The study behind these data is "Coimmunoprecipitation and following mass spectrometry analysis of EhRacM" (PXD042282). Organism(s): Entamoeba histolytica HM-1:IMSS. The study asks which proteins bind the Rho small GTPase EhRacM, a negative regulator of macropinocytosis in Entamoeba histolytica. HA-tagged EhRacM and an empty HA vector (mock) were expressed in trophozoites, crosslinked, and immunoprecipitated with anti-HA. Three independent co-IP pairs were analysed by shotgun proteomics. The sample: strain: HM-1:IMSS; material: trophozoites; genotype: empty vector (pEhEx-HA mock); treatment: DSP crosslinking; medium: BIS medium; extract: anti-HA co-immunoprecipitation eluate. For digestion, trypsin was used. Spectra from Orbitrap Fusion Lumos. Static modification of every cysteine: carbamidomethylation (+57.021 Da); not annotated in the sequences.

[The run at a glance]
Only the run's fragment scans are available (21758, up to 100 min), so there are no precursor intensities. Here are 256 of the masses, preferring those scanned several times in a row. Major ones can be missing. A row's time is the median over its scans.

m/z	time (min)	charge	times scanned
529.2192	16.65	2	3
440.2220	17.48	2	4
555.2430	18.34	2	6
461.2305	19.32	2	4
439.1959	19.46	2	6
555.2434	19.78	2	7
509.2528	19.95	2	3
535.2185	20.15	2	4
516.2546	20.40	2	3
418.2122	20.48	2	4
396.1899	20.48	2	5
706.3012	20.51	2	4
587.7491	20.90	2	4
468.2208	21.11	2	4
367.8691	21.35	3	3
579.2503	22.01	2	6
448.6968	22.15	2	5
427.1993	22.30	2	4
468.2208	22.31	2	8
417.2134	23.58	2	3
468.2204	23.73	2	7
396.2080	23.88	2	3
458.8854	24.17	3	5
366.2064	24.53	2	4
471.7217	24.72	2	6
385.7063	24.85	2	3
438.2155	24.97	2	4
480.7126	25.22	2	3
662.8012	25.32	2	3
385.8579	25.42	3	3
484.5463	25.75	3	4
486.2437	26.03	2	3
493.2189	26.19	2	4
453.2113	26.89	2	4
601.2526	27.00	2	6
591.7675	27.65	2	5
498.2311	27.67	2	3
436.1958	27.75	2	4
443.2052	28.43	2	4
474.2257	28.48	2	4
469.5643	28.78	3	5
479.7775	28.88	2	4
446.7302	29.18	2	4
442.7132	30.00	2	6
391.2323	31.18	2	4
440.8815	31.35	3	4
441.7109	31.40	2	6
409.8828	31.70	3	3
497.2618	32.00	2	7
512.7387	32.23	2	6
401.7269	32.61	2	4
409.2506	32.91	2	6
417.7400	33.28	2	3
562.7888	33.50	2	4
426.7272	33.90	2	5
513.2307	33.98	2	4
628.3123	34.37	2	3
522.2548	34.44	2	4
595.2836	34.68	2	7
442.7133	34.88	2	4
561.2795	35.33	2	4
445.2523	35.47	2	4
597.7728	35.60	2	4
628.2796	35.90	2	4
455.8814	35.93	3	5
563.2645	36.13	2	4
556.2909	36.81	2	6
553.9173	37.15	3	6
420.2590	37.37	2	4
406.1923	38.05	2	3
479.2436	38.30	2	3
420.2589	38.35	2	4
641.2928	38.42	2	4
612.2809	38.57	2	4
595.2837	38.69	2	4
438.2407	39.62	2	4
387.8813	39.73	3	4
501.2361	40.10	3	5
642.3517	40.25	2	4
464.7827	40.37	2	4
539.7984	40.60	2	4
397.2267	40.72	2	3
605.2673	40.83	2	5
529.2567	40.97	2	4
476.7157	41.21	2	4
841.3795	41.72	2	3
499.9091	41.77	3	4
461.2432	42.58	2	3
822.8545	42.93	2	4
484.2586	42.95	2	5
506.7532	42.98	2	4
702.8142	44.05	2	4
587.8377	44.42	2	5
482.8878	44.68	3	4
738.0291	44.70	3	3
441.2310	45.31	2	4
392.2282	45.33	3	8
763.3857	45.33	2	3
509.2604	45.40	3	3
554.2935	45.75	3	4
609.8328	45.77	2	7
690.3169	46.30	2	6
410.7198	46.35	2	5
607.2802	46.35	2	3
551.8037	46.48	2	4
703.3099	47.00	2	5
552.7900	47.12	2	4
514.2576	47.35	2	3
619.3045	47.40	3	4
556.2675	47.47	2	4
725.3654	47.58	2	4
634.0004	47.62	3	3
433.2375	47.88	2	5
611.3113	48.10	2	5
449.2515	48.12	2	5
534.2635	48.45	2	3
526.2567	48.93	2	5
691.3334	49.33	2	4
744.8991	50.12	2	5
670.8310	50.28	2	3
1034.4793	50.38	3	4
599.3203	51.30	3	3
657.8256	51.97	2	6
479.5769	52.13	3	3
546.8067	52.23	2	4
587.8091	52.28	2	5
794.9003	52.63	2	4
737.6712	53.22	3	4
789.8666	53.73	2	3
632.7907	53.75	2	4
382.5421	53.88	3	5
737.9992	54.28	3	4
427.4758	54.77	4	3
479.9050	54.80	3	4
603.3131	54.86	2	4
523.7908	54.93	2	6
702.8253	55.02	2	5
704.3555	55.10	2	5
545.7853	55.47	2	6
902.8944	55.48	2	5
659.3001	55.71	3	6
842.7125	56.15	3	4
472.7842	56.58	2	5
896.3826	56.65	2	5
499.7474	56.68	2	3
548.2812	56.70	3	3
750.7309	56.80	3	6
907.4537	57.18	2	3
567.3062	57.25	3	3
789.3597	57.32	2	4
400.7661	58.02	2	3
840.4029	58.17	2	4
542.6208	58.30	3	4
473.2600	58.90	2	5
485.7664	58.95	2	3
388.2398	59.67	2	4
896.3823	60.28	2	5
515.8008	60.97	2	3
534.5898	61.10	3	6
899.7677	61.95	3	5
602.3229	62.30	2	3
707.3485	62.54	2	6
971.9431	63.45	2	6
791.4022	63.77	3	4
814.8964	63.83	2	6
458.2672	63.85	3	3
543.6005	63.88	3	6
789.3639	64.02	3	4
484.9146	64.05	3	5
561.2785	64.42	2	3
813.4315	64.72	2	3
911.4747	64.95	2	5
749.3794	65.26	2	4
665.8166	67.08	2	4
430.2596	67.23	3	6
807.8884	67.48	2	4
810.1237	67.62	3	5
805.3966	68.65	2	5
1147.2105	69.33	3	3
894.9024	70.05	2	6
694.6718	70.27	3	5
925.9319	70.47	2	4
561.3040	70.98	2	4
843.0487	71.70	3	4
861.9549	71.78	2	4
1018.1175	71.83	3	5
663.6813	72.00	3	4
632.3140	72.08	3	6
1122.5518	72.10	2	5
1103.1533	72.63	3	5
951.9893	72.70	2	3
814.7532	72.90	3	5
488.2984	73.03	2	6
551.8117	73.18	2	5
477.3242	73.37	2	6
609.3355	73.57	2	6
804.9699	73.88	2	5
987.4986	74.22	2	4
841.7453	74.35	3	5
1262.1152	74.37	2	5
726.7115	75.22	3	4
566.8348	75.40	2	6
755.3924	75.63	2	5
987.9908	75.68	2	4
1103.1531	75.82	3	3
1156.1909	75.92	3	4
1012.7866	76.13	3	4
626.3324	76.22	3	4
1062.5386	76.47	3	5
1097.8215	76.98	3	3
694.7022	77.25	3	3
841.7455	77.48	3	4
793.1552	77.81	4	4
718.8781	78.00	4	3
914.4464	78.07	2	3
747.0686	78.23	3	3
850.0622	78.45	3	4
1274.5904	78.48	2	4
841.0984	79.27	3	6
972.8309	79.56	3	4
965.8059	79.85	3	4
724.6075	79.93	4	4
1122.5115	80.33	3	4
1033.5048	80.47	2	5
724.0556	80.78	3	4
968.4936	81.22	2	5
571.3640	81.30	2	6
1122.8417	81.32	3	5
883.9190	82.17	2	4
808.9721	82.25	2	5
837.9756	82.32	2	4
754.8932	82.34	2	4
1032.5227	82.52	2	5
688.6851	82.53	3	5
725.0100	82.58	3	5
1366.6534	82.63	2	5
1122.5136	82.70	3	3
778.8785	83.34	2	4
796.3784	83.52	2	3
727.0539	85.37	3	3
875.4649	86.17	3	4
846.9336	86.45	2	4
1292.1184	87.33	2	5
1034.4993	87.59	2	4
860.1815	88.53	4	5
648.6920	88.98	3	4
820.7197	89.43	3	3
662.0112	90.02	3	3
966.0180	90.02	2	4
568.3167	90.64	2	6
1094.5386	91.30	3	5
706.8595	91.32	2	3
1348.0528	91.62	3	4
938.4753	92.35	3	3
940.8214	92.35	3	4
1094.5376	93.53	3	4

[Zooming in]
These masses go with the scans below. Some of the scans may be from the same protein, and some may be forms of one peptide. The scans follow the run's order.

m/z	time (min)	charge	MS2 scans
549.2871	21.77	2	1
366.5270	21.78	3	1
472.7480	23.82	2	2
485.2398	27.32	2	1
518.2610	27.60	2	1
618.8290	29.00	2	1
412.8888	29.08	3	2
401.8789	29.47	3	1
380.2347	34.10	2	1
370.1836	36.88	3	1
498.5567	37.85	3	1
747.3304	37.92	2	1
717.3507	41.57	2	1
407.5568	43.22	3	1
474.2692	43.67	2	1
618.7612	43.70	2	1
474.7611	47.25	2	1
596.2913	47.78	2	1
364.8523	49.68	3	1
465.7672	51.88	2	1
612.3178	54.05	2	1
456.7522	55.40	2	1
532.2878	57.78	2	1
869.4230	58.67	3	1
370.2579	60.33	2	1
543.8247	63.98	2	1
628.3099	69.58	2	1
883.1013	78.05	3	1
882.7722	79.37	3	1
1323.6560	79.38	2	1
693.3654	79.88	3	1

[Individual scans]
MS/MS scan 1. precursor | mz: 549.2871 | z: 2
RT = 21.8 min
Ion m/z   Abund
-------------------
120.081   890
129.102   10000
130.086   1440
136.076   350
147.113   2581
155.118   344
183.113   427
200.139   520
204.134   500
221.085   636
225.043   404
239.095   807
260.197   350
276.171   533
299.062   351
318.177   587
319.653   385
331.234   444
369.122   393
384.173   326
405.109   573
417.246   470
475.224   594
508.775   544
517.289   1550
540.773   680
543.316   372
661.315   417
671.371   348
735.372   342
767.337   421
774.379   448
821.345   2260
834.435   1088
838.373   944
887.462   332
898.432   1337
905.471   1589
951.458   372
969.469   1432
Putative peptide: KAYQM[Oxidation]EAIK
Estimated probability: 0.99
Matched peaks: y1-18 at 129.102 | y1 at 147.113 | b7-17 at 821.345 | y8-64 at 905.471 | p-64^2+ at 517.289 | y1-17 at 130.086 | y8 at 969.469 | y7 at 898.432 | y7-64 at 834.435 | b7 at 838.373 | p-17^2+ at 540.773 | b2 at 200.139 | b7-64 at 774.379 | y3 at 331.234 | b2-17 at 183.113 | b6 at 767.337 | b5^2+ at 319.653 | b8 at 951.458 | y5-64 at 543.316 | y2 at 260.197 | imm Y at 136.076 | y6-64 at 671.371 | y6 at 735.372 | b8-64 at 887.462 | b6^2+ at 384.173

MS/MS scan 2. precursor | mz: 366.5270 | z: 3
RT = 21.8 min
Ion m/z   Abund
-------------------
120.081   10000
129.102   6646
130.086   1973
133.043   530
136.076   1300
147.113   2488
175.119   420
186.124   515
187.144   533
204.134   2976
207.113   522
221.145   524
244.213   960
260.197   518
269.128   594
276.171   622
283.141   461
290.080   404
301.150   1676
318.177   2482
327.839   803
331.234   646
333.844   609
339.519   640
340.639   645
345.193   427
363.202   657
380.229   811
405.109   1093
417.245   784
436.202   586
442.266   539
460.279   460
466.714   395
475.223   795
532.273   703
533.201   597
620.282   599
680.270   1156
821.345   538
The same neutral mass as scan 1, at another charge and at about the same time. Shared peaks include that scan's y1, y2 and y3.
Putative peptide: KAYQM[Oxidation]EAIK
Estimated probability: 0.99
Matched peaks: y1-18 at 129.102 | y1 at 147.113 | y1-17 at 130.086 | imm Y at 136.076 | b3 at 363.202 | y3 at 331.234 | b5-18 at 620.282 | y4-18 at 442.266 | b7-17 at 821.345 | y2 at 260.197 | y4 at 460.279 | b3-18 at 345.193
Probable second peptide in the scan: FKCEDVNGK (3+, m/z 366.17): y2 at 204.134 | b2 at 276.171 | y3 at 318.177 | y4 at 417.245 | b3 at 436.202 | y5 at 532.273 | b5 at 680.270

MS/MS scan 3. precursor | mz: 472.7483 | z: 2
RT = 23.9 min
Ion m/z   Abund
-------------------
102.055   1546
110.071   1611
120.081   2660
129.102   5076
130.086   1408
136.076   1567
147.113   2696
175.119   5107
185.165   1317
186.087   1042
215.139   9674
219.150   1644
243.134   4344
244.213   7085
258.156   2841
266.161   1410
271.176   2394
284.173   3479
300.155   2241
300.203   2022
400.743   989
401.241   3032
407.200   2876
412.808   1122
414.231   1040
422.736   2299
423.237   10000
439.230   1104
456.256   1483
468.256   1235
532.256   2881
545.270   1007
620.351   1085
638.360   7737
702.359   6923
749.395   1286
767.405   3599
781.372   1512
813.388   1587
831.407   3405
Putative peptide: IEGITM[Oxidation]HK
Estimated probability: 0.99
Matched peaks: a2 at 215.139 | y6-64 at 638.360 | y6 at 702.359 | y1-18 at 129.102 | b2 at 243.134 | y7-64 at 767.405 | y2 at 284.173 | y7 at 831.407 | y4 at 532.256 | y7-18^2+ at 407.200 | y1 at 147.113 | b3 at 300.155 | imm H at 110.071 | y7-18 at 813.388 | imm E at 102.055 | y2-18 at 266.161 | y1-17 at 130.086 | y4-64 at 468.256

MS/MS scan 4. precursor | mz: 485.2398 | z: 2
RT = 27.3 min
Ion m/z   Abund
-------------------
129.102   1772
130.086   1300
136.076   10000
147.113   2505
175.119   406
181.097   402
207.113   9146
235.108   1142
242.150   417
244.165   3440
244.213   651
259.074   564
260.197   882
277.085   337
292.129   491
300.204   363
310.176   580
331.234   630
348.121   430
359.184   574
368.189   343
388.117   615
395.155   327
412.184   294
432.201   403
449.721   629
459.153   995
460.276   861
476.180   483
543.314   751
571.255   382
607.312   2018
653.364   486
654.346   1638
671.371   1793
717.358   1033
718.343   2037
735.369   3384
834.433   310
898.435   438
Compared with scan 2, the neutral mass is about 128.09 Da lighter. Shared peaks include scan 2's y1, y2, y3 and y4. Moved by the same mass: scan 2's b3 to 235.108 (b2 here).
Putative peptide: AYQM[Oxidation]EAIK
Estimated probability: 0.99
Matched peaks: imm Y at 136.076 | a2 at 207.113 | y6 at 735.369 | y1 at 147.113 | y6-17 at 718.343 | y5 at 607.312 | y6-64 at 671.371 | y1-18 at 129.102 | y1-17 at 130.086 | b2 at 235.108 | y6-18 at 717.358 | y2 at 260.197 | y4 at 460.276 | y5-64 at 543.314 | y3 at 331.234 | y7^2+ at 449.721 | y6-18^2+ at 359.184 | internal M[Oxidation]E-18 at 259.074 | internal YQ at 292.129 | internal QM[Oxidation]EA at 476.180 | y7 at 898.435 | internal M[Oxidation]EA at 348.121 | y6^2+ at 368.189 | internal M[Oxidation]E at 277.085 | y7-64 at 834.433

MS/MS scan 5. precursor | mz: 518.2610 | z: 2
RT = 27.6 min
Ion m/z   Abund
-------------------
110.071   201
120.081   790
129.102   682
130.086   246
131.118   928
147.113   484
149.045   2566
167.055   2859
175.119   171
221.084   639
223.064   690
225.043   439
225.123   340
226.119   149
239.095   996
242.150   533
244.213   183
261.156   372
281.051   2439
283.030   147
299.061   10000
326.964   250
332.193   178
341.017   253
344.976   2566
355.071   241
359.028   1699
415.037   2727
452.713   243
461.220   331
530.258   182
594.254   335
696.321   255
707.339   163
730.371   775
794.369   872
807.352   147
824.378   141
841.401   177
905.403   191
Putative peptide: LQSIM[Oxidation]DANK
Estimated probability: 0.90
Matched peaks: y7 at 794.369 | y7-64 at 730.371 | y1-18 at 129.102 | b2 at 242.150 | y1 at 147.113 | y2 at 261.156 | b2-17 at 225.123 | y5 at 594.254 | y1-17 at 130.086 | y8-18^2+ at 452.713 | y8-17 at 905.403 | y5-64 at 530.258 | y3 at 332.193 | y6 at 707.339

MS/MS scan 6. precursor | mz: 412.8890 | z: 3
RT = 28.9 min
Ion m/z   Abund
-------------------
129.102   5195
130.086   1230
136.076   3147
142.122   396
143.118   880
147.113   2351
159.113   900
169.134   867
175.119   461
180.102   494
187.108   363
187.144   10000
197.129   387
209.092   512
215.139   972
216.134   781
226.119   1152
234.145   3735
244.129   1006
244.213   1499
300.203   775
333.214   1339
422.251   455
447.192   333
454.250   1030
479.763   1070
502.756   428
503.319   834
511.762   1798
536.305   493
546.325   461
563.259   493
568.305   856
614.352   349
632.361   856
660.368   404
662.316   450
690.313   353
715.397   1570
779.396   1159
Putative peptide: TLDKM[Oxidation]EGIVSK
Estimated probability: 0.99
Matched peaks: a2 at 187.144 | y1-18 at 129.102 | y2 at 234.145 | y1 at 147.113 | y9^2+ at 511.762 | y7-64 at 715.397 | y3 at 333.214 | y1-17 at 130.086 | y7 at 779.396 | y9-64^2+ at 479.763 | y8^2+ at 454.250 | internal DK at 244.129 | b2 at 215.139 | internal VS-28 at 159.113 | y10^2+ at 568.305 | y6 at 632.361 | y5 at 503.319 | y2-18 at 216.134 | y10-64^2+ at 536.305 | y8-64^2+ at 422.251 | y9-18^2+ at 502.756 | b2-18 at 197.129 | internal VS at 187.108 | y6-18 at 614.352 | internal M[Oxidation]EGI at 447.192

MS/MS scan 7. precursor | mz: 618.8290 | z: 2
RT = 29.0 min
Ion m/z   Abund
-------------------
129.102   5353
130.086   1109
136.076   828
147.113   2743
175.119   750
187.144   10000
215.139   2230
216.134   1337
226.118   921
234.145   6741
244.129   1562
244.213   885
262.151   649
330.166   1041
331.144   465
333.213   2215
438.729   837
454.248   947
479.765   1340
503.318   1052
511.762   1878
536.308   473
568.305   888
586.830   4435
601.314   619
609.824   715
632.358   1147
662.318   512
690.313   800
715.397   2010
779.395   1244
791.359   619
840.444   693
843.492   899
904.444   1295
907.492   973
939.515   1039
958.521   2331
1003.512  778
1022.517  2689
Same neutral mass as scan 6, in a different charge state and at about the same time. Shared peaks include that scan's y2, y3, y5, y6, y7, y8^2+, y9^2+ and y10^2+.
Putative peptide: TLDKM[Oxidation]EGIVSK
Estimated probability: 0.99
Matched peaks: a2 at 187.144 | y2 at 234.145 | y1-18 at 129.102 | p-64^2+ at 586.830 | y1 at 147.113 | y9 at 1022.517 | y9-64 at 958.521 | b2 at 215.139 | y3 at 333.213 | y7-64 at 715.397 | y9^2+ at 511.762 | internal DK at 244.129 | y9-64^2+ at 479.765 | y2-18 at 216.134 | b8 at 904.444 | y7 at 779.395 | y6 at 632.358 | y1-17 at 130.086 | y5 at 503.318 | b3 at 330.166 | b9-64 at 939.515 | y8 at 907.492 | y8^2+ at 454.248 | y8-64 at 843.492 | y10^2+ at 568.305 | b9 at 1003.512 | p-18^2+ at 609.824 | b8-64 at 840.444 | b7 at 791.359 | y10-64^2+ at 536.308

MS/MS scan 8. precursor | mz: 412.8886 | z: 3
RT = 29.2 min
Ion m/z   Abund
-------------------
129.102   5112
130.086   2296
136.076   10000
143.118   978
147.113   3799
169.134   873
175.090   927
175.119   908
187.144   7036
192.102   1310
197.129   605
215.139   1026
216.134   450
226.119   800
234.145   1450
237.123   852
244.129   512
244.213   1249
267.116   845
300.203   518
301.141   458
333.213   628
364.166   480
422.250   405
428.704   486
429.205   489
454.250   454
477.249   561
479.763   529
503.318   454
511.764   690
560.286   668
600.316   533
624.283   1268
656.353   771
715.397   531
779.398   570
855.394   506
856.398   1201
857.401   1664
The same neutral mass as scan 7, in a different charge state and at about the same time. The peaks in common include scan 7's b2, y1, y2, y3, y5, y7, y8^2+ and y9^2+.
Putative peptide: TLDKM[Oxidation]EGIVSK
Estimated probability: 0.99
Matched peaks: a2 at 187.144 | y1-18 at 129.102 | y1 at 147.113 | y1-17 at 130.086 | y2 at 234.145 | b2 at 215.139 | y9^2+ at 511.764 | y3 at 333.213 | b2-18 at 197.129 | y7 at 779.398 | y7-64 at 715.397 | y9-64^2+ at 479.763 | y8^2+ at 454.250 | y5 at 503.318 | y2-18 at 216.134 | y8-64^2+ at 422.250

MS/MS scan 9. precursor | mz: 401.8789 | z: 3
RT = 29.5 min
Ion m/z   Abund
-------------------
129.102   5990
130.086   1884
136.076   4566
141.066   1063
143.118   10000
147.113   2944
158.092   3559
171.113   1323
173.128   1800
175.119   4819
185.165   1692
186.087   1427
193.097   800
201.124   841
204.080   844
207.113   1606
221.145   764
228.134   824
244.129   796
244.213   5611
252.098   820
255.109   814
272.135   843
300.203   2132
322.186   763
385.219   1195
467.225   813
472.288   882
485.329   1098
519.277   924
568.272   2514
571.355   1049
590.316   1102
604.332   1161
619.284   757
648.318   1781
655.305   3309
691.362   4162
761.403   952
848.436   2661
Putative peptide: GINASIEDKEK
Estimated probability: 0.99
Matched peaks: a2 at 143.118 | y1-18 at 129.102 | y1 at 147.113 | y7 at 848.436 | y1-17 at 130.086 | y5 at 648.318 | b2 at 171.113 | y6 at 761.403 | y4 at 519.277

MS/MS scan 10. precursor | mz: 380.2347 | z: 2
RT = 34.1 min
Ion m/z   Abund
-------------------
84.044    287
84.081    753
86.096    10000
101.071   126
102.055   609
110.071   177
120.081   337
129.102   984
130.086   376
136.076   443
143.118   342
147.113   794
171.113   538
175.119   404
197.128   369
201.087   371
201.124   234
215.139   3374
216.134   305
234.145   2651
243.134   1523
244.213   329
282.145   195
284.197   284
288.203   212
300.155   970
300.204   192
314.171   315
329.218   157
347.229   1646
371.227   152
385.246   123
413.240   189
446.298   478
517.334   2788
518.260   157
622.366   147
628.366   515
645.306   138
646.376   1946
Putative peptide: LEAVISK
Estimated probability: 0.80
Other possibilities: LEAVLSK, probability 0.15
Leucine and isoleucine cannot be told apart here.
Matched peaks (top candidate): imm L/I at 86.096 | a2 at 215.139 | y5 at 517.334 | y2 at 234.145 | y6 at 646.376 | y3 at 347.229 | b2 at 243.134 | y1-18 at 129.102 | internal EAV at 300.155 | y1 at 147.113 | imm K-17 at 84.081 | imm E at 102.055 | internal AV at 171.113 | y6-18 at 628.366 | y4 at 446.298 | y1-17 at 130.086 | internal EA at 201.087 | internal AV-28 at 143.118 | b3 at 314.171 | y2-18 at 216.134 | imm E-18 at 84.044 | internal AVI at 284.197 | internal IS at 201.124 | internal EAV-18 at 282.145 | b4 at 413.240 | y3-18 at 329.218 | p-18^2+ at 371.227 | a4 at 385.246

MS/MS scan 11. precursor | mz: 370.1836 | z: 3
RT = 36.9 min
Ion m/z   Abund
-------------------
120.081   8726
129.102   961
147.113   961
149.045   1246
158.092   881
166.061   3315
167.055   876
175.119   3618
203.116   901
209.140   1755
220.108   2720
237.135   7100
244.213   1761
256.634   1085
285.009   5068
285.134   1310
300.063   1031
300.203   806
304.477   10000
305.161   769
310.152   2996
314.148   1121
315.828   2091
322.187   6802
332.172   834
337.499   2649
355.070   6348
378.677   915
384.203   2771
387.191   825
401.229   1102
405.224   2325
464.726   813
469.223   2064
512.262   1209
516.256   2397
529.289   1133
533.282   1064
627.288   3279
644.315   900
Putative peptide: VHFQQM[Oxidation]FR
Estimated probability: 0.99
Matched peaks: imm F at 120.081 | b2 at 237.135 | y2 at 322.187 | y1 at 175.119 | b3 at 384.203 | y3-64 at 405.224 | y3 at 469.223 | a2 at 209.140 | b4 at 512.262 | b4^2+ at 256.634 | y4-64 at 533.282 | y1-17 at 158.092 | y2-17 at 305.161

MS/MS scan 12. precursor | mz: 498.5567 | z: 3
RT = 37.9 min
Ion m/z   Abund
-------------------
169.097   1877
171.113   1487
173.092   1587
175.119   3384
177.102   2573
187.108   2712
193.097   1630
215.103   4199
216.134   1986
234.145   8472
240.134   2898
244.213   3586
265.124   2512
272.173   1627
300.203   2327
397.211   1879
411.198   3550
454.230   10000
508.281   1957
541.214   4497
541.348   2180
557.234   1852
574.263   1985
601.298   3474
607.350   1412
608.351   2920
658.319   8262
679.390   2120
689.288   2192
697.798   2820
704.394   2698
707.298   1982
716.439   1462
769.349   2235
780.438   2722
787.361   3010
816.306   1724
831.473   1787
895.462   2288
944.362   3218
Putative peptide: EKGNYDEGFGYSK
Estimated probability: 0.99
Matched peaks: y4 at 454.230 | y2 at 234.145 | y6 at 658.319 | b4-18 at 411.198 | y5 at 601.298 | y7 at 787.361 | b2-18 at 240.134 | y7-18 at 769.349 | b6-18 at 689.288 | y2-18 at 216.134 | b5-18 at 574.263 | b6 at 707.298 | y3 at 397.211

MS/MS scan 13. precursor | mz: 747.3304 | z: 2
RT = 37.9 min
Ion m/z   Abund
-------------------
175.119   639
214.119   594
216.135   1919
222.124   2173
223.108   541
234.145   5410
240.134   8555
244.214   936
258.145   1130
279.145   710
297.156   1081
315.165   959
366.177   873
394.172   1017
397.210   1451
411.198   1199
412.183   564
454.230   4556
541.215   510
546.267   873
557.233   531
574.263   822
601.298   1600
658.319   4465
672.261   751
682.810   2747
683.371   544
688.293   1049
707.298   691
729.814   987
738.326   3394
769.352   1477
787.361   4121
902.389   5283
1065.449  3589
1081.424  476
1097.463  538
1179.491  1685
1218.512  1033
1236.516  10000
The same neutral mass as scan 12, at another charge and at about the same time. Shared peaks include scan 12's b6, y2, y3, y4, y5, y6 and y7.
Putative peptide: EKGNYDEGFGYSK
Estimated probability: 0.99
Matched peaks: y11 at 1236.516 | b2-18 at 240.134 | y2 at 234.145 | y8 at 902.389 | y4 at 454.230 | y6 at 658.319 | y7 at 787.361 | y9 at 1065.449 | p-18^2+ at 738.326 | y12^2+ at 682.810 | y2-18 at 216.135 | y10 at 1179.491 | y5 at 601.298 | y7-18 at 769.352 | y3 at 397.210 | b4-18 at 411.198 | b2 at 258.145 | b3-18 at 297.156 | y11-18 at 1218.512 | b3 at 315.165 | b5-18 at 574.263 | b6 at 707.298 | b4-17 at 412.183 | b10 at 1097.463

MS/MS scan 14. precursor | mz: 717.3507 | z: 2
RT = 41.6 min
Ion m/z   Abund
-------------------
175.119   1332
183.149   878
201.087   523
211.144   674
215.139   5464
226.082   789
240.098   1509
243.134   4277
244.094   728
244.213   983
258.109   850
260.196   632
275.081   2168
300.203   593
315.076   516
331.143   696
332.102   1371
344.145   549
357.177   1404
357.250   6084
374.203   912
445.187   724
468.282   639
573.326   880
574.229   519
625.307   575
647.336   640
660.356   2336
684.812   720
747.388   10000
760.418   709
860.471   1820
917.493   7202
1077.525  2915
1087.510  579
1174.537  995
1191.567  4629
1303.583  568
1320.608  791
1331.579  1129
Putative peptide: LENCGISSSEPIK
Estimated probability: 0.99
Matched peaks: y7 at 747.388 | y9 at 917.493 | y3 at 357.250 | a2 at 215.139 | y11 at 1191.567 | b2 at 243.134 | y10 at 1077.525 | y6 at 660.356 | internal NC at 275.081 | y8 at 860.471 | b3 at 357.177 | internal NCG at 332.102 | y11-17 at 1174.537 | y5 at 573.326 | internal PI-28 at 183.149 | y12 at 1320.608 | internal EN-18 at 226.082 | internal EN at 244.094 | internal NCGI at 445.187 | internal CGI at 331.143 | internal PI at 211.144 | y4-18 at 468.282 | y2 at 260.196 | y12-17 at 1303.583 | b5 at 574.229

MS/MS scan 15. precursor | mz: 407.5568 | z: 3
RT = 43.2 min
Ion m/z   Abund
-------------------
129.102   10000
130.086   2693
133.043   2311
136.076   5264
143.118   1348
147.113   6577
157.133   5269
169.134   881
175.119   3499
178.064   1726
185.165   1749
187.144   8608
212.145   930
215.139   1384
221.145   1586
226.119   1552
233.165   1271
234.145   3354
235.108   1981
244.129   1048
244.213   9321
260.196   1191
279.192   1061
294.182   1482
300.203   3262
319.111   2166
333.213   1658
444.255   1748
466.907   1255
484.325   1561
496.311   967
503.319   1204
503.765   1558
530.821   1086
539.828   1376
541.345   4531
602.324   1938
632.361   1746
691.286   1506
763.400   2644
Relative to scan 7, this peptide measures about 15.99 Da lighter. The peaks in common include scan 7's b2, y1, y2, y3, y5 and y6. Moved by the same mass, divided by the ion's charge: scan 7's y7 to 763.400, y9^2+ to 503.765.
Putative peptide: TLDKMEGIVSK
Estimated probability: 0.99
Matched peaks: y1-18 at 129.102 | a2 at 187.144 | y1 at 147.113 | y2 at 234.145 | y1-17 at 130.086 | y7 at 763.400 | y6 at 632.361 | y3 at 333.213 | y9^2+ at 503.765 | b2 at 215.139 | y5 at 503.319

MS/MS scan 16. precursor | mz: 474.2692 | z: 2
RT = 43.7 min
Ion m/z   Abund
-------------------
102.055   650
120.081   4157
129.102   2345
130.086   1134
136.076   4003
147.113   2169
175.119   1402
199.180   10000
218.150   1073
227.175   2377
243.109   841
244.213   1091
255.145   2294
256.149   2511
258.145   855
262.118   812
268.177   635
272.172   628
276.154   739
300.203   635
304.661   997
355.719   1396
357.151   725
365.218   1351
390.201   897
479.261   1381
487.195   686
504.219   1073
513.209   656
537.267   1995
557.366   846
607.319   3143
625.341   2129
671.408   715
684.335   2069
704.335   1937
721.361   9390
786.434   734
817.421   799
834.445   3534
Putative peptide: ILNGANFAK
Estimated probability: 0.99
Matched peaks: a2 at 199.180 | y7 at 721.361 | imm F at 120.081 | y8 at 834.445 | y6 at 607.319 | b2 at 227.175 | y1-18 at 129.102 | y1 at 147.113 | y7-17 at 704.335 | y4 at 479.261 | y3 at 365.218 | y1-17 at 130.086 | y2 at 218.150 | internal NGA at 243.109 | internal NF at 262.118 | y8-17 at 817.421 | internal NGAN at 357.151
Probable second peptide in the scan: KRPENIFFNEK (3+, m/z 474.59): y2 at 276.154 | y3 at 390.201 | y4 at 537.267 | b5 at 625.341 | y5 at 684.335

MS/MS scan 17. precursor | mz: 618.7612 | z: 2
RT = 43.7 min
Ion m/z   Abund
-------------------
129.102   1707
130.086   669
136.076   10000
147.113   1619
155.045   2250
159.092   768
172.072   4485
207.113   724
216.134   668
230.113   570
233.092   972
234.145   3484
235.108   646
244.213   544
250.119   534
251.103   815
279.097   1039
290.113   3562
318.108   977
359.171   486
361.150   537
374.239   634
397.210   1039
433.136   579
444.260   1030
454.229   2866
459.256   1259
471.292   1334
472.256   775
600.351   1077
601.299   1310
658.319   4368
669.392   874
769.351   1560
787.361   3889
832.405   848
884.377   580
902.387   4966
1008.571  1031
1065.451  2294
Against scan 13, this peptide measures about 257.14 Da lighter. Shared peaks include scan 13's y2, y3, y4, y5, y6, y7, y8 and y9.
Putative peptide: GNYDEGFGYSK
Estimated probability: 0.99
Matched peaks: imm Y at 136.076 | y8 at 902.387 | b2 at 172.072 | y6 at 658.319 | y7 at 787.361 | y2 at 234.145 | y4 at 454.229 | y9 at 1065.451 | b2-17 at 155.045 | y1-18 at 129.102 | y1 at 147.113 | y7-18 at 769.351 | y5 at 601.299 | y3 at 397.210 | internal YD at 279.097 | b3-17 at 318.108 | internal YS-18 at 233.092 | internal YS at 251.103 | y1-17 at 130.086 | y2-18 at 216.134 | y8-18 at 884.377 | b4-17 at 433.136

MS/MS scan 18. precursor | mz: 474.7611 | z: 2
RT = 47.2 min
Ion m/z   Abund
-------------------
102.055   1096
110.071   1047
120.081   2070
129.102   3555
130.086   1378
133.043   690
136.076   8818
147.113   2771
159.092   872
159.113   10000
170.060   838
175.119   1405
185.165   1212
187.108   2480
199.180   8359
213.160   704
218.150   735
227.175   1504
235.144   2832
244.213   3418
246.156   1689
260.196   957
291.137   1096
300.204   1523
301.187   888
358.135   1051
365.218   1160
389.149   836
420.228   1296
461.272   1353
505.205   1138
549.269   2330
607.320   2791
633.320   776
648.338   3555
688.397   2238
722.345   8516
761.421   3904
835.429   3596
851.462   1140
Relative to scan 16, the neutral mass is about 0.98 Da heavier. Recurring here: scan 16's b2, y1, y2, y3 and y6. Shifted by that mass: that scan's y7 to 722.345, y8 to 835.429.
Putative peptide: ILN[Deamidated]GANFAK
Estimated probability: 0.99
Matched peaks: y7 at 722.345 | a2 at 199.180 | y8 at 835.429 | y1-18 at 129.102 | y6 at 607.320 | y1 at 147.113 | imm F at 120.081 | b2 at 227.175 | y1-17 at 130.086 | y3 at 365.218 | internal N[Deamidated]GAN at 358.135 | y2 at 218.150

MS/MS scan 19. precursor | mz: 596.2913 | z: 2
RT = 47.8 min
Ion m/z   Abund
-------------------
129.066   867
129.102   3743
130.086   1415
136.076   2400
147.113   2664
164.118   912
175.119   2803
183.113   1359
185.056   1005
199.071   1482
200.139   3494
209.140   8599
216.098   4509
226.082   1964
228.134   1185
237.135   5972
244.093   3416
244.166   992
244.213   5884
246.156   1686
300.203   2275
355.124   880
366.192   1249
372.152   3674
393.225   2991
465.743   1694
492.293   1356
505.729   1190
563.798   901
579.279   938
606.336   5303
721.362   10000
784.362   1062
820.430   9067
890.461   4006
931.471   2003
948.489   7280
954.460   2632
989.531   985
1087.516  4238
Putative peptide: NEQVDNVFAR
Estimated probability: 0.99
Matched peaks: y6 at 721.362 | y7 at 820.430 | y8 at 948.489 | y5 at 606.336 | a2 at 216.098 | b3 at 372.152 | internal QV-28 at 200.139 | b2 at 244.093 | y3 at 393.225 | y1 at 175.119 | y8-17 at 931.471 | b2-18 at 226.082 | y8-18^2+ at 465.743 | y2 at 246.156 | y4 at 492.293 | internal QV at 228.134 | b3-17 at 355.124

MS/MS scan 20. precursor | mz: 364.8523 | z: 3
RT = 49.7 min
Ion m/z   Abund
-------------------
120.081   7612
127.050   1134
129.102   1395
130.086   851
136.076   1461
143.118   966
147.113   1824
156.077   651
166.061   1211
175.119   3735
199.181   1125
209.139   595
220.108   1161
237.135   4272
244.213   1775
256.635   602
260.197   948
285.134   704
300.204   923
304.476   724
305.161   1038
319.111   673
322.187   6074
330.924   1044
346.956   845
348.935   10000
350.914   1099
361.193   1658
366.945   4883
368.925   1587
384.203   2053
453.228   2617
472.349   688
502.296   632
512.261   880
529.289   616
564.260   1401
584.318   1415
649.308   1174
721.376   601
Compared with scan 11, this peptide measures about 15.99 Da lighter. Shared peaks include that scan's b2, b3, b4, b4^2+, y1 and y2. Shifted by that mass: scan 11's y3 to 453.228.
Putative peptide: VHFQQMFR
Estimated probability: 0.99
Matched peaks: imm F at 120.081 | y2 at 322.187 | b2 at 237.135 | y1 at 175.119 | y3 at 453.228 | b3 at 384.203 | y4-17 at 564.260 | y2-17 at 305.161 | b4 at 512.261 | internal HF at 285.134 | b4^2+ at 256.635 | a2 at 209.139

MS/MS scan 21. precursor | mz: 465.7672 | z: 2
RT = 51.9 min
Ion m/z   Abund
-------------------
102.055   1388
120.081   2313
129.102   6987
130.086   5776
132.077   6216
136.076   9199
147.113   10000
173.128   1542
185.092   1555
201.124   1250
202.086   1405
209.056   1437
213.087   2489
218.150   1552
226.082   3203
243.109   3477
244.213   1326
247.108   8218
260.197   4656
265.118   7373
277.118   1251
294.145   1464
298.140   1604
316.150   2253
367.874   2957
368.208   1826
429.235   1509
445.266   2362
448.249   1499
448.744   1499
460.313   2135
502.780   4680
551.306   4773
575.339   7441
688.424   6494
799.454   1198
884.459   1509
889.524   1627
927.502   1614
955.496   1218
Putative peptide: NQIDSILK
Estimated probability: 0.99
Matched peaks: y1 at 147.113 | y5 at 575.339 | y1-18 at 129.102 | y6 at 688.424 | y1-17 at 130.086 | y2 at 260.197 | b2 at 243.109 | b2-17 at 226.082 | internal IDS at 316.150 | y4 at 460.313 | internal IDS-18 at 298.140 | internal IDSI at 429.235 | y7-17 at 799.454

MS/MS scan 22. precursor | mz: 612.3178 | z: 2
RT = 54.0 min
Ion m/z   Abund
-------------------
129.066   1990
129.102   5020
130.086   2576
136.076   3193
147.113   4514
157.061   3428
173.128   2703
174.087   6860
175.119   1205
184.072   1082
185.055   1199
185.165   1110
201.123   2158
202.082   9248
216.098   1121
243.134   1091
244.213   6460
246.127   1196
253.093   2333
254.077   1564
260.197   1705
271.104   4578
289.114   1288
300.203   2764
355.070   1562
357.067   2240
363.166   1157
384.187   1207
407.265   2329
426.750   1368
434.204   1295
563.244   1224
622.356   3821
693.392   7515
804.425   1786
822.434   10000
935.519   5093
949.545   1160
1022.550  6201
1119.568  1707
Putative peptide: NSSLEASQFIK
Estimated probability: 0.99
Matched peaks: y7 at 822.434 | b2 at 202.082 | y6 at 693.392 | a2 at 174.087 | y9 at 1022.550 | y8 at 935.519 | y1-18 at 129.102 | b3-18 at 271.104 | y1 at 147.113 | y5 at 622.356 | internal SL-28 at 173.128 | y1-17 at 130.086 | y3 at 407.265 | internal SL at 201.123 | y7-18 at 804.425 | y2 at 260.197 | internal ASQF at 434.204 | b3 at 289.114 | b4-18 at 384.187 | b2-17 at 185.055 | internal SQF at 363.166 | internal SQ at 216.098 | internal LE at 243.134 | b2-18 at 184.072

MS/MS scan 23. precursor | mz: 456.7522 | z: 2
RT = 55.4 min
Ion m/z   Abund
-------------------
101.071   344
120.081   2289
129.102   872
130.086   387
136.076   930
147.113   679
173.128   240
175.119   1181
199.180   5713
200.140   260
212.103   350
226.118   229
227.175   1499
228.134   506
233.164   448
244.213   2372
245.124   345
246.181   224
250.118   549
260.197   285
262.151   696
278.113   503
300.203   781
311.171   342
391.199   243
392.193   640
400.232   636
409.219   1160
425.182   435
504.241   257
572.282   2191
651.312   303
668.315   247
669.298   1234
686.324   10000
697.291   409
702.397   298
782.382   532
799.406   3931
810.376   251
Putative peptide: ILNYFSR
Estimated probability: 0.90
Other possibilities: LLNYFSR, probability 0.05
Leucine and isoleucine cannot be told apart here.
Matched peaks (top candidate): y5 at 686.324 | a2 at 199.180 | y6 at 799.406 | imm F at 120.081 | y4 at 572.282 | b2 at 227.175 | y5-17 at 669.298 | y1 at 175.119 | y3 at 409.219 | imm Y at 136.076 | y2 at 262.151 | y3-17 at 392.193 | internal NY-28 at 250.118 | y6-17 at 782.382 | internal LN at 228.134 | internal NY at 278.113 | internal NYF at 425.182 | y2-17 at 245.124 | internal LN-28 at 200.140 | y5-18 at 668.315 | y6-18^2+ at 391.199

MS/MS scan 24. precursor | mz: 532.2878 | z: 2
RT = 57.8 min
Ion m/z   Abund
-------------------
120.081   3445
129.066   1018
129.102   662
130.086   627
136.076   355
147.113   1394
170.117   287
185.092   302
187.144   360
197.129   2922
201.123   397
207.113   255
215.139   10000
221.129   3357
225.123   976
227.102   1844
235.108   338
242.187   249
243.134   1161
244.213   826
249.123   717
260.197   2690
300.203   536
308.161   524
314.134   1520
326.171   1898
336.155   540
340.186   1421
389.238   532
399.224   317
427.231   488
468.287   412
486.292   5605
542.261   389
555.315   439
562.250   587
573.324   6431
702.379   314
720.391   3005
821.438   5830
Putative peptide: EITFSPEIK
Estimated probability: 0.99
Matched peaks: a2 at 215.139 | y5 at 573.324 | y7 at 821.438 | y4 at 486.292 | imm F at 120.081 | internal TF-28 at 221.129 | y6 at 720.391 | y2 at 260.197 | b3-18 at 326.171 | internal PE at 227.102 | internal SPE at 314.134 | internal PEI at 340.186 | y1 at 147.113 | b2 at 243.134 | b2-18 at 225.123 | internal TF at 249.123 | y1-18 at 129.102 | y1-17 at 130.086 | internal TFS at 336.155 | y3 at 389.238 | y5-18 at 555.315 | internal FS at 235.108 | y6-18 at 702.379 | internal SP at 185.092 | internal FS-28 at 207.113 | y2-18 at 242.187

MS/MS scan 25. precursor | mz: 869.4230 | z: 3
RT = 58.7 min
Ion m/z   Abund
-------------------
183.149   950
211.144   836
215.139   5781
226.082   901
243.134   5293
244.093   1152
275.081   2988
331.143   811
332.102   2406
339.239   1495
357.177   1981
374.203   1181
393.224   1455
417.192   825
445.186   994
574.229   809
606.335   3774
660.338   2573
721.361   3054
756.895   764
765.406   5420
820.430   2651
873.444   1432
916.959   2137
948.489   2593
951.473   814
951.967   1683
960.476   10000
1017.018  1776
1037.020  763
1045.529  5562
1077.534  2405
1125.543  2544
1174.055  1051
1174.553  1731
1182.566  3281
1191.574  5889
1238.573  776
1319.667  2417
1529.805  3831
Compared with scan 14, the neutral mass is about 1172.56 Da heavier. Recurring here: scan 14's b2, b3 and b5. Shifted by that mass: that scan's y3 to 1529.805 (y13 here).
Putative peptide: LENCGISSSEPIKNEQVDNVFAR
Estimated probability: 0.99
Matched peaks: y17^2+ at 960.476 | y10 at 1191.574 | a2 at 215.139 | y19^2+ at 1045.529 | y13^2+ at 765.406 | b2 at 243.134 | y13 at 1529.805 | y5 at 606.335 | y21^2+ at 1182.566 | y6 at 721.361 | internal NC at 275.081 | y7 at 820.430 | y8 at 948.489 | y11^2+ at 660.338 | y20^2+ at 1125.543 | y11 at 1319.667 | internal NCG at 332.102 | y9 at 1077.534 | y16^2+ at 916.959 | b3 at 357.177 | y18^2+ at 1017.018 | y10-17 at 1174.553 | y17-17^2+ at 951.967 | internal PIK at 339.239 | y3 at 393.224 | y15^2+ at 873.444 | internal EN at 244.093 | y21-17^2+ at 1174.055 | internal NCGI at 445.186 | internal PI-28 at 183.149 | internal EN-18 at 226.082 | internal PI at 211.144 | y17-18^2+ at 951.473 | internal CGI at 331.143 | b5 at 574.229 | y22-17^2+ at 1238.573 | y13-17^2+ at 756.895 | y19-17^2+ at 1037.020

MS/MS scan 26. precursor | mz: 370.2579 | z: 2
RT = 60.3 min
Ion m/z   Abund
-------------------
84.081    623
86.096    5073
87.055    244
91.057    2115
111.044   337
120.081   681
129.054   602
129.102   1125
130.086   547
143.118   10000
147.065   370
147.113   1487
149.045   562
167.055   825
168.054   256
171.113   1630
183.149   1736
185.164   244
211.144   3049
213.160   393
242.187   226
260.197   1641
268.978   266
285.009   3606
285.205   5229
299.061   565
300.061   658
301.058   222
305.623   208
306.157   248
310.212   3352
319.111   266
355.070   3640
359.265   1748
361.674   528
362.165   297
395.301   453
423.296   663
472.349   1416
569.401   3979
Putative peptide: GLPLVLK
Estimated probability: 0.50
Other possibilities: GLPIVIK, probability 0.50
Leucine and isoleucine cannot be told apart here.
Matched peaks (top candidate): a2 at 143.118 | y5^2+ at 285.205 | imm L/I at 86.096 | y5 at 569.401 | internal PLV at 310.212 | internal LP at 211.144 | y3 at 359.265 | internal LP-28 at 183.149 | y2 at 260.197 | b2 at 171.113 | y1 at 147.113 | y4 at 472.349 | y1-18 at 129.102 | internal LPLV at 423.296 | imm K-17 at 84.081 | y1-17 at 130.086 | internal LV at 213.160 | internal LV-28 at 185.164 | y2-18 at 242.187

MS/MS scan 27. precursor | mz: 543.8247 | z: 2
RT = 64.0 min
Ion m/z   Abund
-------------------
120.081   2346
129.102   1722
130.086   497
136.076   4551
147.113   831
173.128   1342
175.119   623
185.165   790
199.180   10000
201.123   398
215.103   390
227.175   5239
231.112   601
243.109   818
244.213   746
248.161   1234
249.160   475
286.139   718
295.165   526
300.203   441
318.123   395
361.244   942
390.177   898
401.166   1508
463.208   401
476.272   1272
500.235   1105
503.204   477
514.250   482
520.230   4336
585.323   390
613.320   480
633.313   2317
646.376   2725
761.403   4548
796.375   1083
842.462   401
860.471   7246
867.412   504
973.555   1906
Putative peptide: ILVDGIDITK
Estimated probability: 0.99
Matched peaks: a2 at 199.180 | y8 at 860.471 | b2 at 227.175 | y7 at 761.403 | y6 at 646.376 | y9 at 973.555 | y1-18 at 129.102 | internal DGID at 401.166 | y4 at 476.272 | y2 at 248.161 | y3 at 361.244 | y1 at 147.113 | internal DGI at 286.139 | y1-17 at 130.086 | y8-18 at 842.462 | internal VD at 215.103
Probable second peptide in the scan: NQFISTAAYLGQCR (3+, m/z 543.60): y1 at 175.119 | b2 at 243.109 | b3 at 390.177 | y3 at 463.208 | y4 at 520.230 | y5 at 633.313 | y6 at 796.375 | y7 at 867.412

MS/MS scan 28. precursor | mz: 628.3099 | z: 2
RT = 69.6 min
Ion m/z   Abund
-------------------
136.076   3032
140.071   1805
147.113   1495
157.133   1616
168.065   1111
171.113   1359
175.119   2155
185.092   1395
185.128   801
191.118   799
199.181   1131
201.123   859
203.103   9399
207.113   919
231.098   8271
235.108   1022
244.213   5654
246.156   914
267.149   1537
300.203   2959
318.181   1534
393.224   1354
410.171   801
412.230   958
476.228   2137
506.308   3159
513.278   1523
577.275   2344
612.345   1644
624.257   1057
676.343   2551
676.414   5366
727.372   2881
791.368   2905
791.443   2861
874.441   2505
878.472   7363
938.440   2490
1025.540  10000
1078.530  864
Putative peptide: LGFFDVTPM[Oxidation]GR
Estimated probability: 0.99
Matched peaks: y7 at 791.368 | y7-64 at 727.372 | y6 at 676.343 | y8-64 at 874.441 | y8 at 938.440 | y5 at 577.275 | y1 at 175.119 | y4 at 476.228 | y6-64 at 612.345 | b3 at 318.181 | y5-64 at 513.278 | b2 at 171.113 | y4-64 at 412.230 | y10-64 at 1078.530

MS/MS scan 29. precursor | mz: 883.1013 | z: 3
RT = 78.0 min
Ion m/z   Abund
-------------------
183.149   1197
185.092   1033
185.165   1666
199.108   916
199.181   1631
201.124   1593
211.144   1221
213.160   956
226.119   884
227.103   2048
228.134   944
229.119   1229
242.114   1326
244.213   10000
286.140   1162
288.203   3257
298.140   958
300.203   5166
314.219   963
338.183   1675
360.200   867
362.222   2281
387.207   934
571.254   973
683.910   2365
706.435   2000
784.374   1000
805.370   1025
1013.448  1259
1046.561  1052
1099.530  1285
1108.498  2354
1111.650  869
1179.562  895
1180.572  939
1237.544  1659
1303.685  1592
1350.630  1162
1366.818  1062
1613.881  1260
Putative peptide: LVNSVNELDDVVLEN[Deamidated]GDNFSLGQR
Estimated probability: 0.65
Other possibilities: LVNSVNELDDVVLENGDN[Deamidated]FSLGQR, probability 0.15
Too few site-determining ions to place the modification firmly.
Matched peaks (top candidate): y10 at 1108.498 | a2 at 185.165 | y11 at 1237.544 | b10 at 1099.530 | y12 at 1350.630 | b2 at 213.160 | y3 at 360.200

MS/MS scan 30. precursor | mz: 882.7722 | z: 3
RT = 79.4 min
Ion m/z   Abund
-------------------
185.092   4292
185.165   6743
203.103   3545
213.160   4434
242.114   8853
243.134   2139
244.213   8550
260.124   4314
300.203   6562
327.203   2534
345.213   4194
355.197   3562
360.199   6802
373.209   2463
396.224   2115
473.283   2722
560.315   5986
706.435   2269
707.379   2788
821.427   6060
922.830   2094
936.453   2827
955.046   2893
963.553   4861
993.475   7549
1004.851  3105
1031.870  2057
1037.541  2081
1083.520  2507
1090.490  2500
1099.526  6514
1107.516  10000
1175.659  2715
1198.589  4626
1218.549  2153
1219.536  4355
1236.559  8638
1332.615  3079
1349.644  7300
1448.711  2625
Putative peptide: LVNSVNELDDVVLENGDNFSLGQR
Estimated probability: 0.99
Matched peaks: y10 at 1107.516 | y11 at 1236.559 | y9 at 993.475 | y12 at 1349.644 | y3 at 360.199 | a2 at 185.165 | b10 at 1099.526 | y7 at 821.427 | y5 at 560.315 | b11 at 1198.589 | b2 at 213.160 | y11-17 at 1219.536 | y12-17 at 1332.615 | y8 at 936.453 | y6 at 707.379 | y4 at 473.283 | y13 at 1448.711 | b3 at 327.203 | y10-17 at 1090.490 | y11-18 at 1218.549 | internal EL at 243.134 | b4-18 at 396.224

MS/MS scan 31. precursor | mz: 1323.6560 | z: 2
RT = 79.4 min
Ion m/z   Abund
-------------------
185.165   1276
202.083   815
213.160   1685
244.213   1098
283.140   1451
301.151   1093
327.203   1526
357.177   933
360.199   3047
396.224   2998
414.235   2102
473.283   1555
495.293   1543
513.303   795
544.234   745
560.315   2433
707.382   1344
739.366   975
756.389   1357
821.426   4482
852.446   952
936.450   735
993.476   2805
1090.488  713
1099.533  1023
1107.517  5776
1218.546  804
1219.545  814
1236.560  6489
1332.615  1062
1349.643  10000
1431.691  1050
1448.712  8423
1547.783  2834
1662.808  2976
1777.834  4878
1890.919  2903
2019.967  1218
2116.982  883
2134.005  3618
The same neutral mass as scan 30, in a different charge state and at about the same time. The peaks in common include scan 30's y6, y7, y8, y9, y10, y11, y12 and y13.
Putative peptide: LVNSVNELDDVVLENGDNFSLGQR
Estimated probability: 0.99
Matched peaks: y12 at 1349.643 | y13 at 1448.712 | y11 at 1236.560 | y10 at 1107.517 | y16 at 1777.834 | y7 at 821.426 | y19 at 2134.005 | y3 at 360.199 | b4-18 at 396.224 | y15 at 1662.808 | y17 at 1890.919 | y14 at 1547.783 | y9 at 993.476 | y5 at 560.315 | b4 at 414.235 | b2 at 213.160 | y4 at 473.283 | b5-18 at 495.293 | b3 at 327.203 | internal VNS-18 at 283.140 | b7 at 756.389 | y6 at 707.382 | a2 at 185.165 | y18 at 2019.967 | internal VNS at 301.151 | y12-17 at 1332.615 | y13-17 at 1431.691 | b10 at 1099.533 | b7-17 at 739.366 | b8-17 at 852.446 | internal NEL at 357.177 | y19-17 at 2116.982 | internal NS at 202.083 | y11-18 iso1 at 1219.545 | y11-18 at 1218.546 | b5 at 513.303 | y8 at 936.450 | y10-17 at 1090.488

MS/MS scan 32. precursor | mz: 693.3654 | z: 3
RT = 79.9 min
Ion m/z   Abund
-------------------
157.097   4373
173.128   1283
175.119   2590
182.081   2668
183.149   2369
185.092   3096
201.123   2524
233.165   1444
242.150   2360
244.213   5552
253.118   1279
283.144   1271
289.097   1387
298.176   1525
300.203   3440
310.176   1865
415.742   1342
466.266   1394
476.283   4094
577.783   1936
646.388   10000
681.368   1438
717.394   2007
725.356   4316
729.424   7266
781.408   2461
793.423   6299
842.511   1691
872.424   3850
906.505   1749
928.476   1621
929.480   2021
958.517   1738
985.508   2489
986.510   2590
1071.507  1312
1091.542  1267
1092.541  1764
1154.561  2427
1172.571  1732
Putative peptide: SPIFVHFDQTLM[Oxidation]GLSTIR
Estimated probability: 0.99
Matched peaks: y6 at 646.388 | y7-64 at 729.424 | y7 at 793.423 | a2 at 157.097 | y4 at 476.283 | b2 at 185.092 | y1 at 175.119 | b10-18 at 1154.561 | b10-18^2+ at 577.783 | y8 at 906.505 | b10 at 1172.571 | y8-64 at 842.511 | b3 at 298.176 | b6 at 681.368

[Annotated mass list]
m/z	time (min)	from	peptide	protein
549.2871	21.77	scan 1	KAYQM[Oxidation]EAIK	LIM zinc finger domain containing protein (C4M6N7)
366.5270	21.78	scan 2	KAYQM[Oxidation]EAIK	LIM zinc finger domain containing protein (C4M6N7)
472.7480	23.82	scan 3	IEGITM[Oxidation]HK	LIM zinc finger domain containing protein (C4M6N7)
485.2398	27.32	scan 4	AYQM[Oxidation]EAIK	LIM zinc finger domain containing protein (C4M6N7)
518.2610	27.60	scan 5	LQSIM[Oxidation]DANK	ATP-binding cassette, putative (C4M3D9)
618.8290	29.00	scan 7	TLDKM[Oxidation]EGIVSK	LIM zinc finger domain containing protein (C4M6N7)
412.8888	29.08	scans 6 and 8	TLDKM[Oxidation]EGIVSK	LIM zinc finger domain containing protein (C4M6N7)
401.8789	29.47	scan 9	GINASIEDKEK	ATP-binding cassette, putative (C4M3D9)
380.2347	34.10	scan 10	LEAVISK (I or L uncertain)	LIM zinc finger domain containing protein (C4M6N7)
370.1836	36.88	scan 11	VHFQQM[Oxidation]FR	LIM zinc finger domain containing protein (C4M6N7)
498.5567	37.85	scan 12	EKGNYDEGFGYSK	LIM zinc finger domain containing protein (C4M6N7)
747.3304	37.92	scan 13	EKGNYDEGFGYSK	LIM zinc finger domain containing protein (C4M6N7)
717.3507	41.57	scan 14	LENCGISSSEPIK	LIM zinc finger domain containing protein (C4M6N7)
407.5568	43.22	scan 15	TLDKMEGIVSK	LIM zinc finger domain containing protein (C4M6N7)
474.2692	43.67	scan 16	ILNGANFAK	LIM zinc finger domain containing protein (C4M6N7)
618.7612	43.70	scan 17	GNYDEGFGYSK	LIM zinc finger domain containing protein (C4M6N7)
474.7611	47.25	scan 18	ILN[Deamidated]GANFAK	LIM zinc finger domain containing protein (C4M6N7)
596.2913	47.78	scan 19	NEQVDNVFAR	LIM zinc finger domain containing protein (C4M6N7)
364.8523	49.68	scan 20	VHFQQMFR	LIM zinc finger domain containing protein (C4M6N7)
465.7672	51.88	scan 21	NQIDSILK	LIM zinc finger domain containing protein (C4M6N7)
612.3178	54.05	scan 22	NSSLEASQFIK	ATP-binding cassette, putative (C4M3D9)
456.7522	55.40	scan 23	ILNYFSR	ATP-binding cassette, putative (C4M3D9)
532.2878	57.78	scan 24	EITFSPEIK	LIM zinc finger domain containing protein (C4M6N7)
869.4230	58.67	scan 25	LENCGISSSEPIKNEQVDNVFAR	LIM zinc finger domain containing protein (C4M6N7)
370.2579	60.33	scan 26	GLPLVLK (I or L uncertain)	ATP-binding cassette, putative (C4M3D9)
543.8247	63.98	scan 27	ILVDGIDITK	ATP-binding cassette, putative (C4M3D9)
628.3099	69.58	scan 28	LGFFDVTPM[Oxidation]GR	ATP-binding cassette, putative (C4M3D9)
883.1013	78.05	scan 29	LVNSVNELDDVVLEN[Deamidated]GDNFSLGQR (uncertain)	ATP-binding cassette, putative (C4M3D9), if the peptide is right
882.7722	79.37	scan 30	LVNSVNELDDVVLENGDNFSLGQR	ATP-binding cassette, putative (C4M3D9)
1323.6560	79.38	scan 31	LVNSVNELDDVVLENGDNFSLGQR	ATP-binding cassette, putative (C4M3D9)
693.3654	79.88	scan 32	SPIFVHFDQTLM[Oxidation]GLSTIR	ATP-binding cassette, putative (C4M3D9)

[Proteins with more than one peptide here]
- Scans 1, 2, 3, 4, 6, 7, 8, 10, 11, 12, 13, 14, 15, 16, 17, 18, 19, 20, 21, 24 and 25: 14 peptides of LIM zinc finger domain containing protein (EHI_161940, C4M6N7). These scans cover residues 10-26, 37-45, 54-74 and 118-175 of its 179 residues.
- Scans 5, 9, 22, 23, 26, 27, 28, 30, 31 and 32: 9 peptides of ATP-binding cassette, putative (EHI_095820, C4M3D9). These scans cover residues 635-645, 785-802, 873-890, 1033-1050, 1079-1088, 1133-1156 and 1209-1217 of its 1337 residues. Scan 29 may belong here too.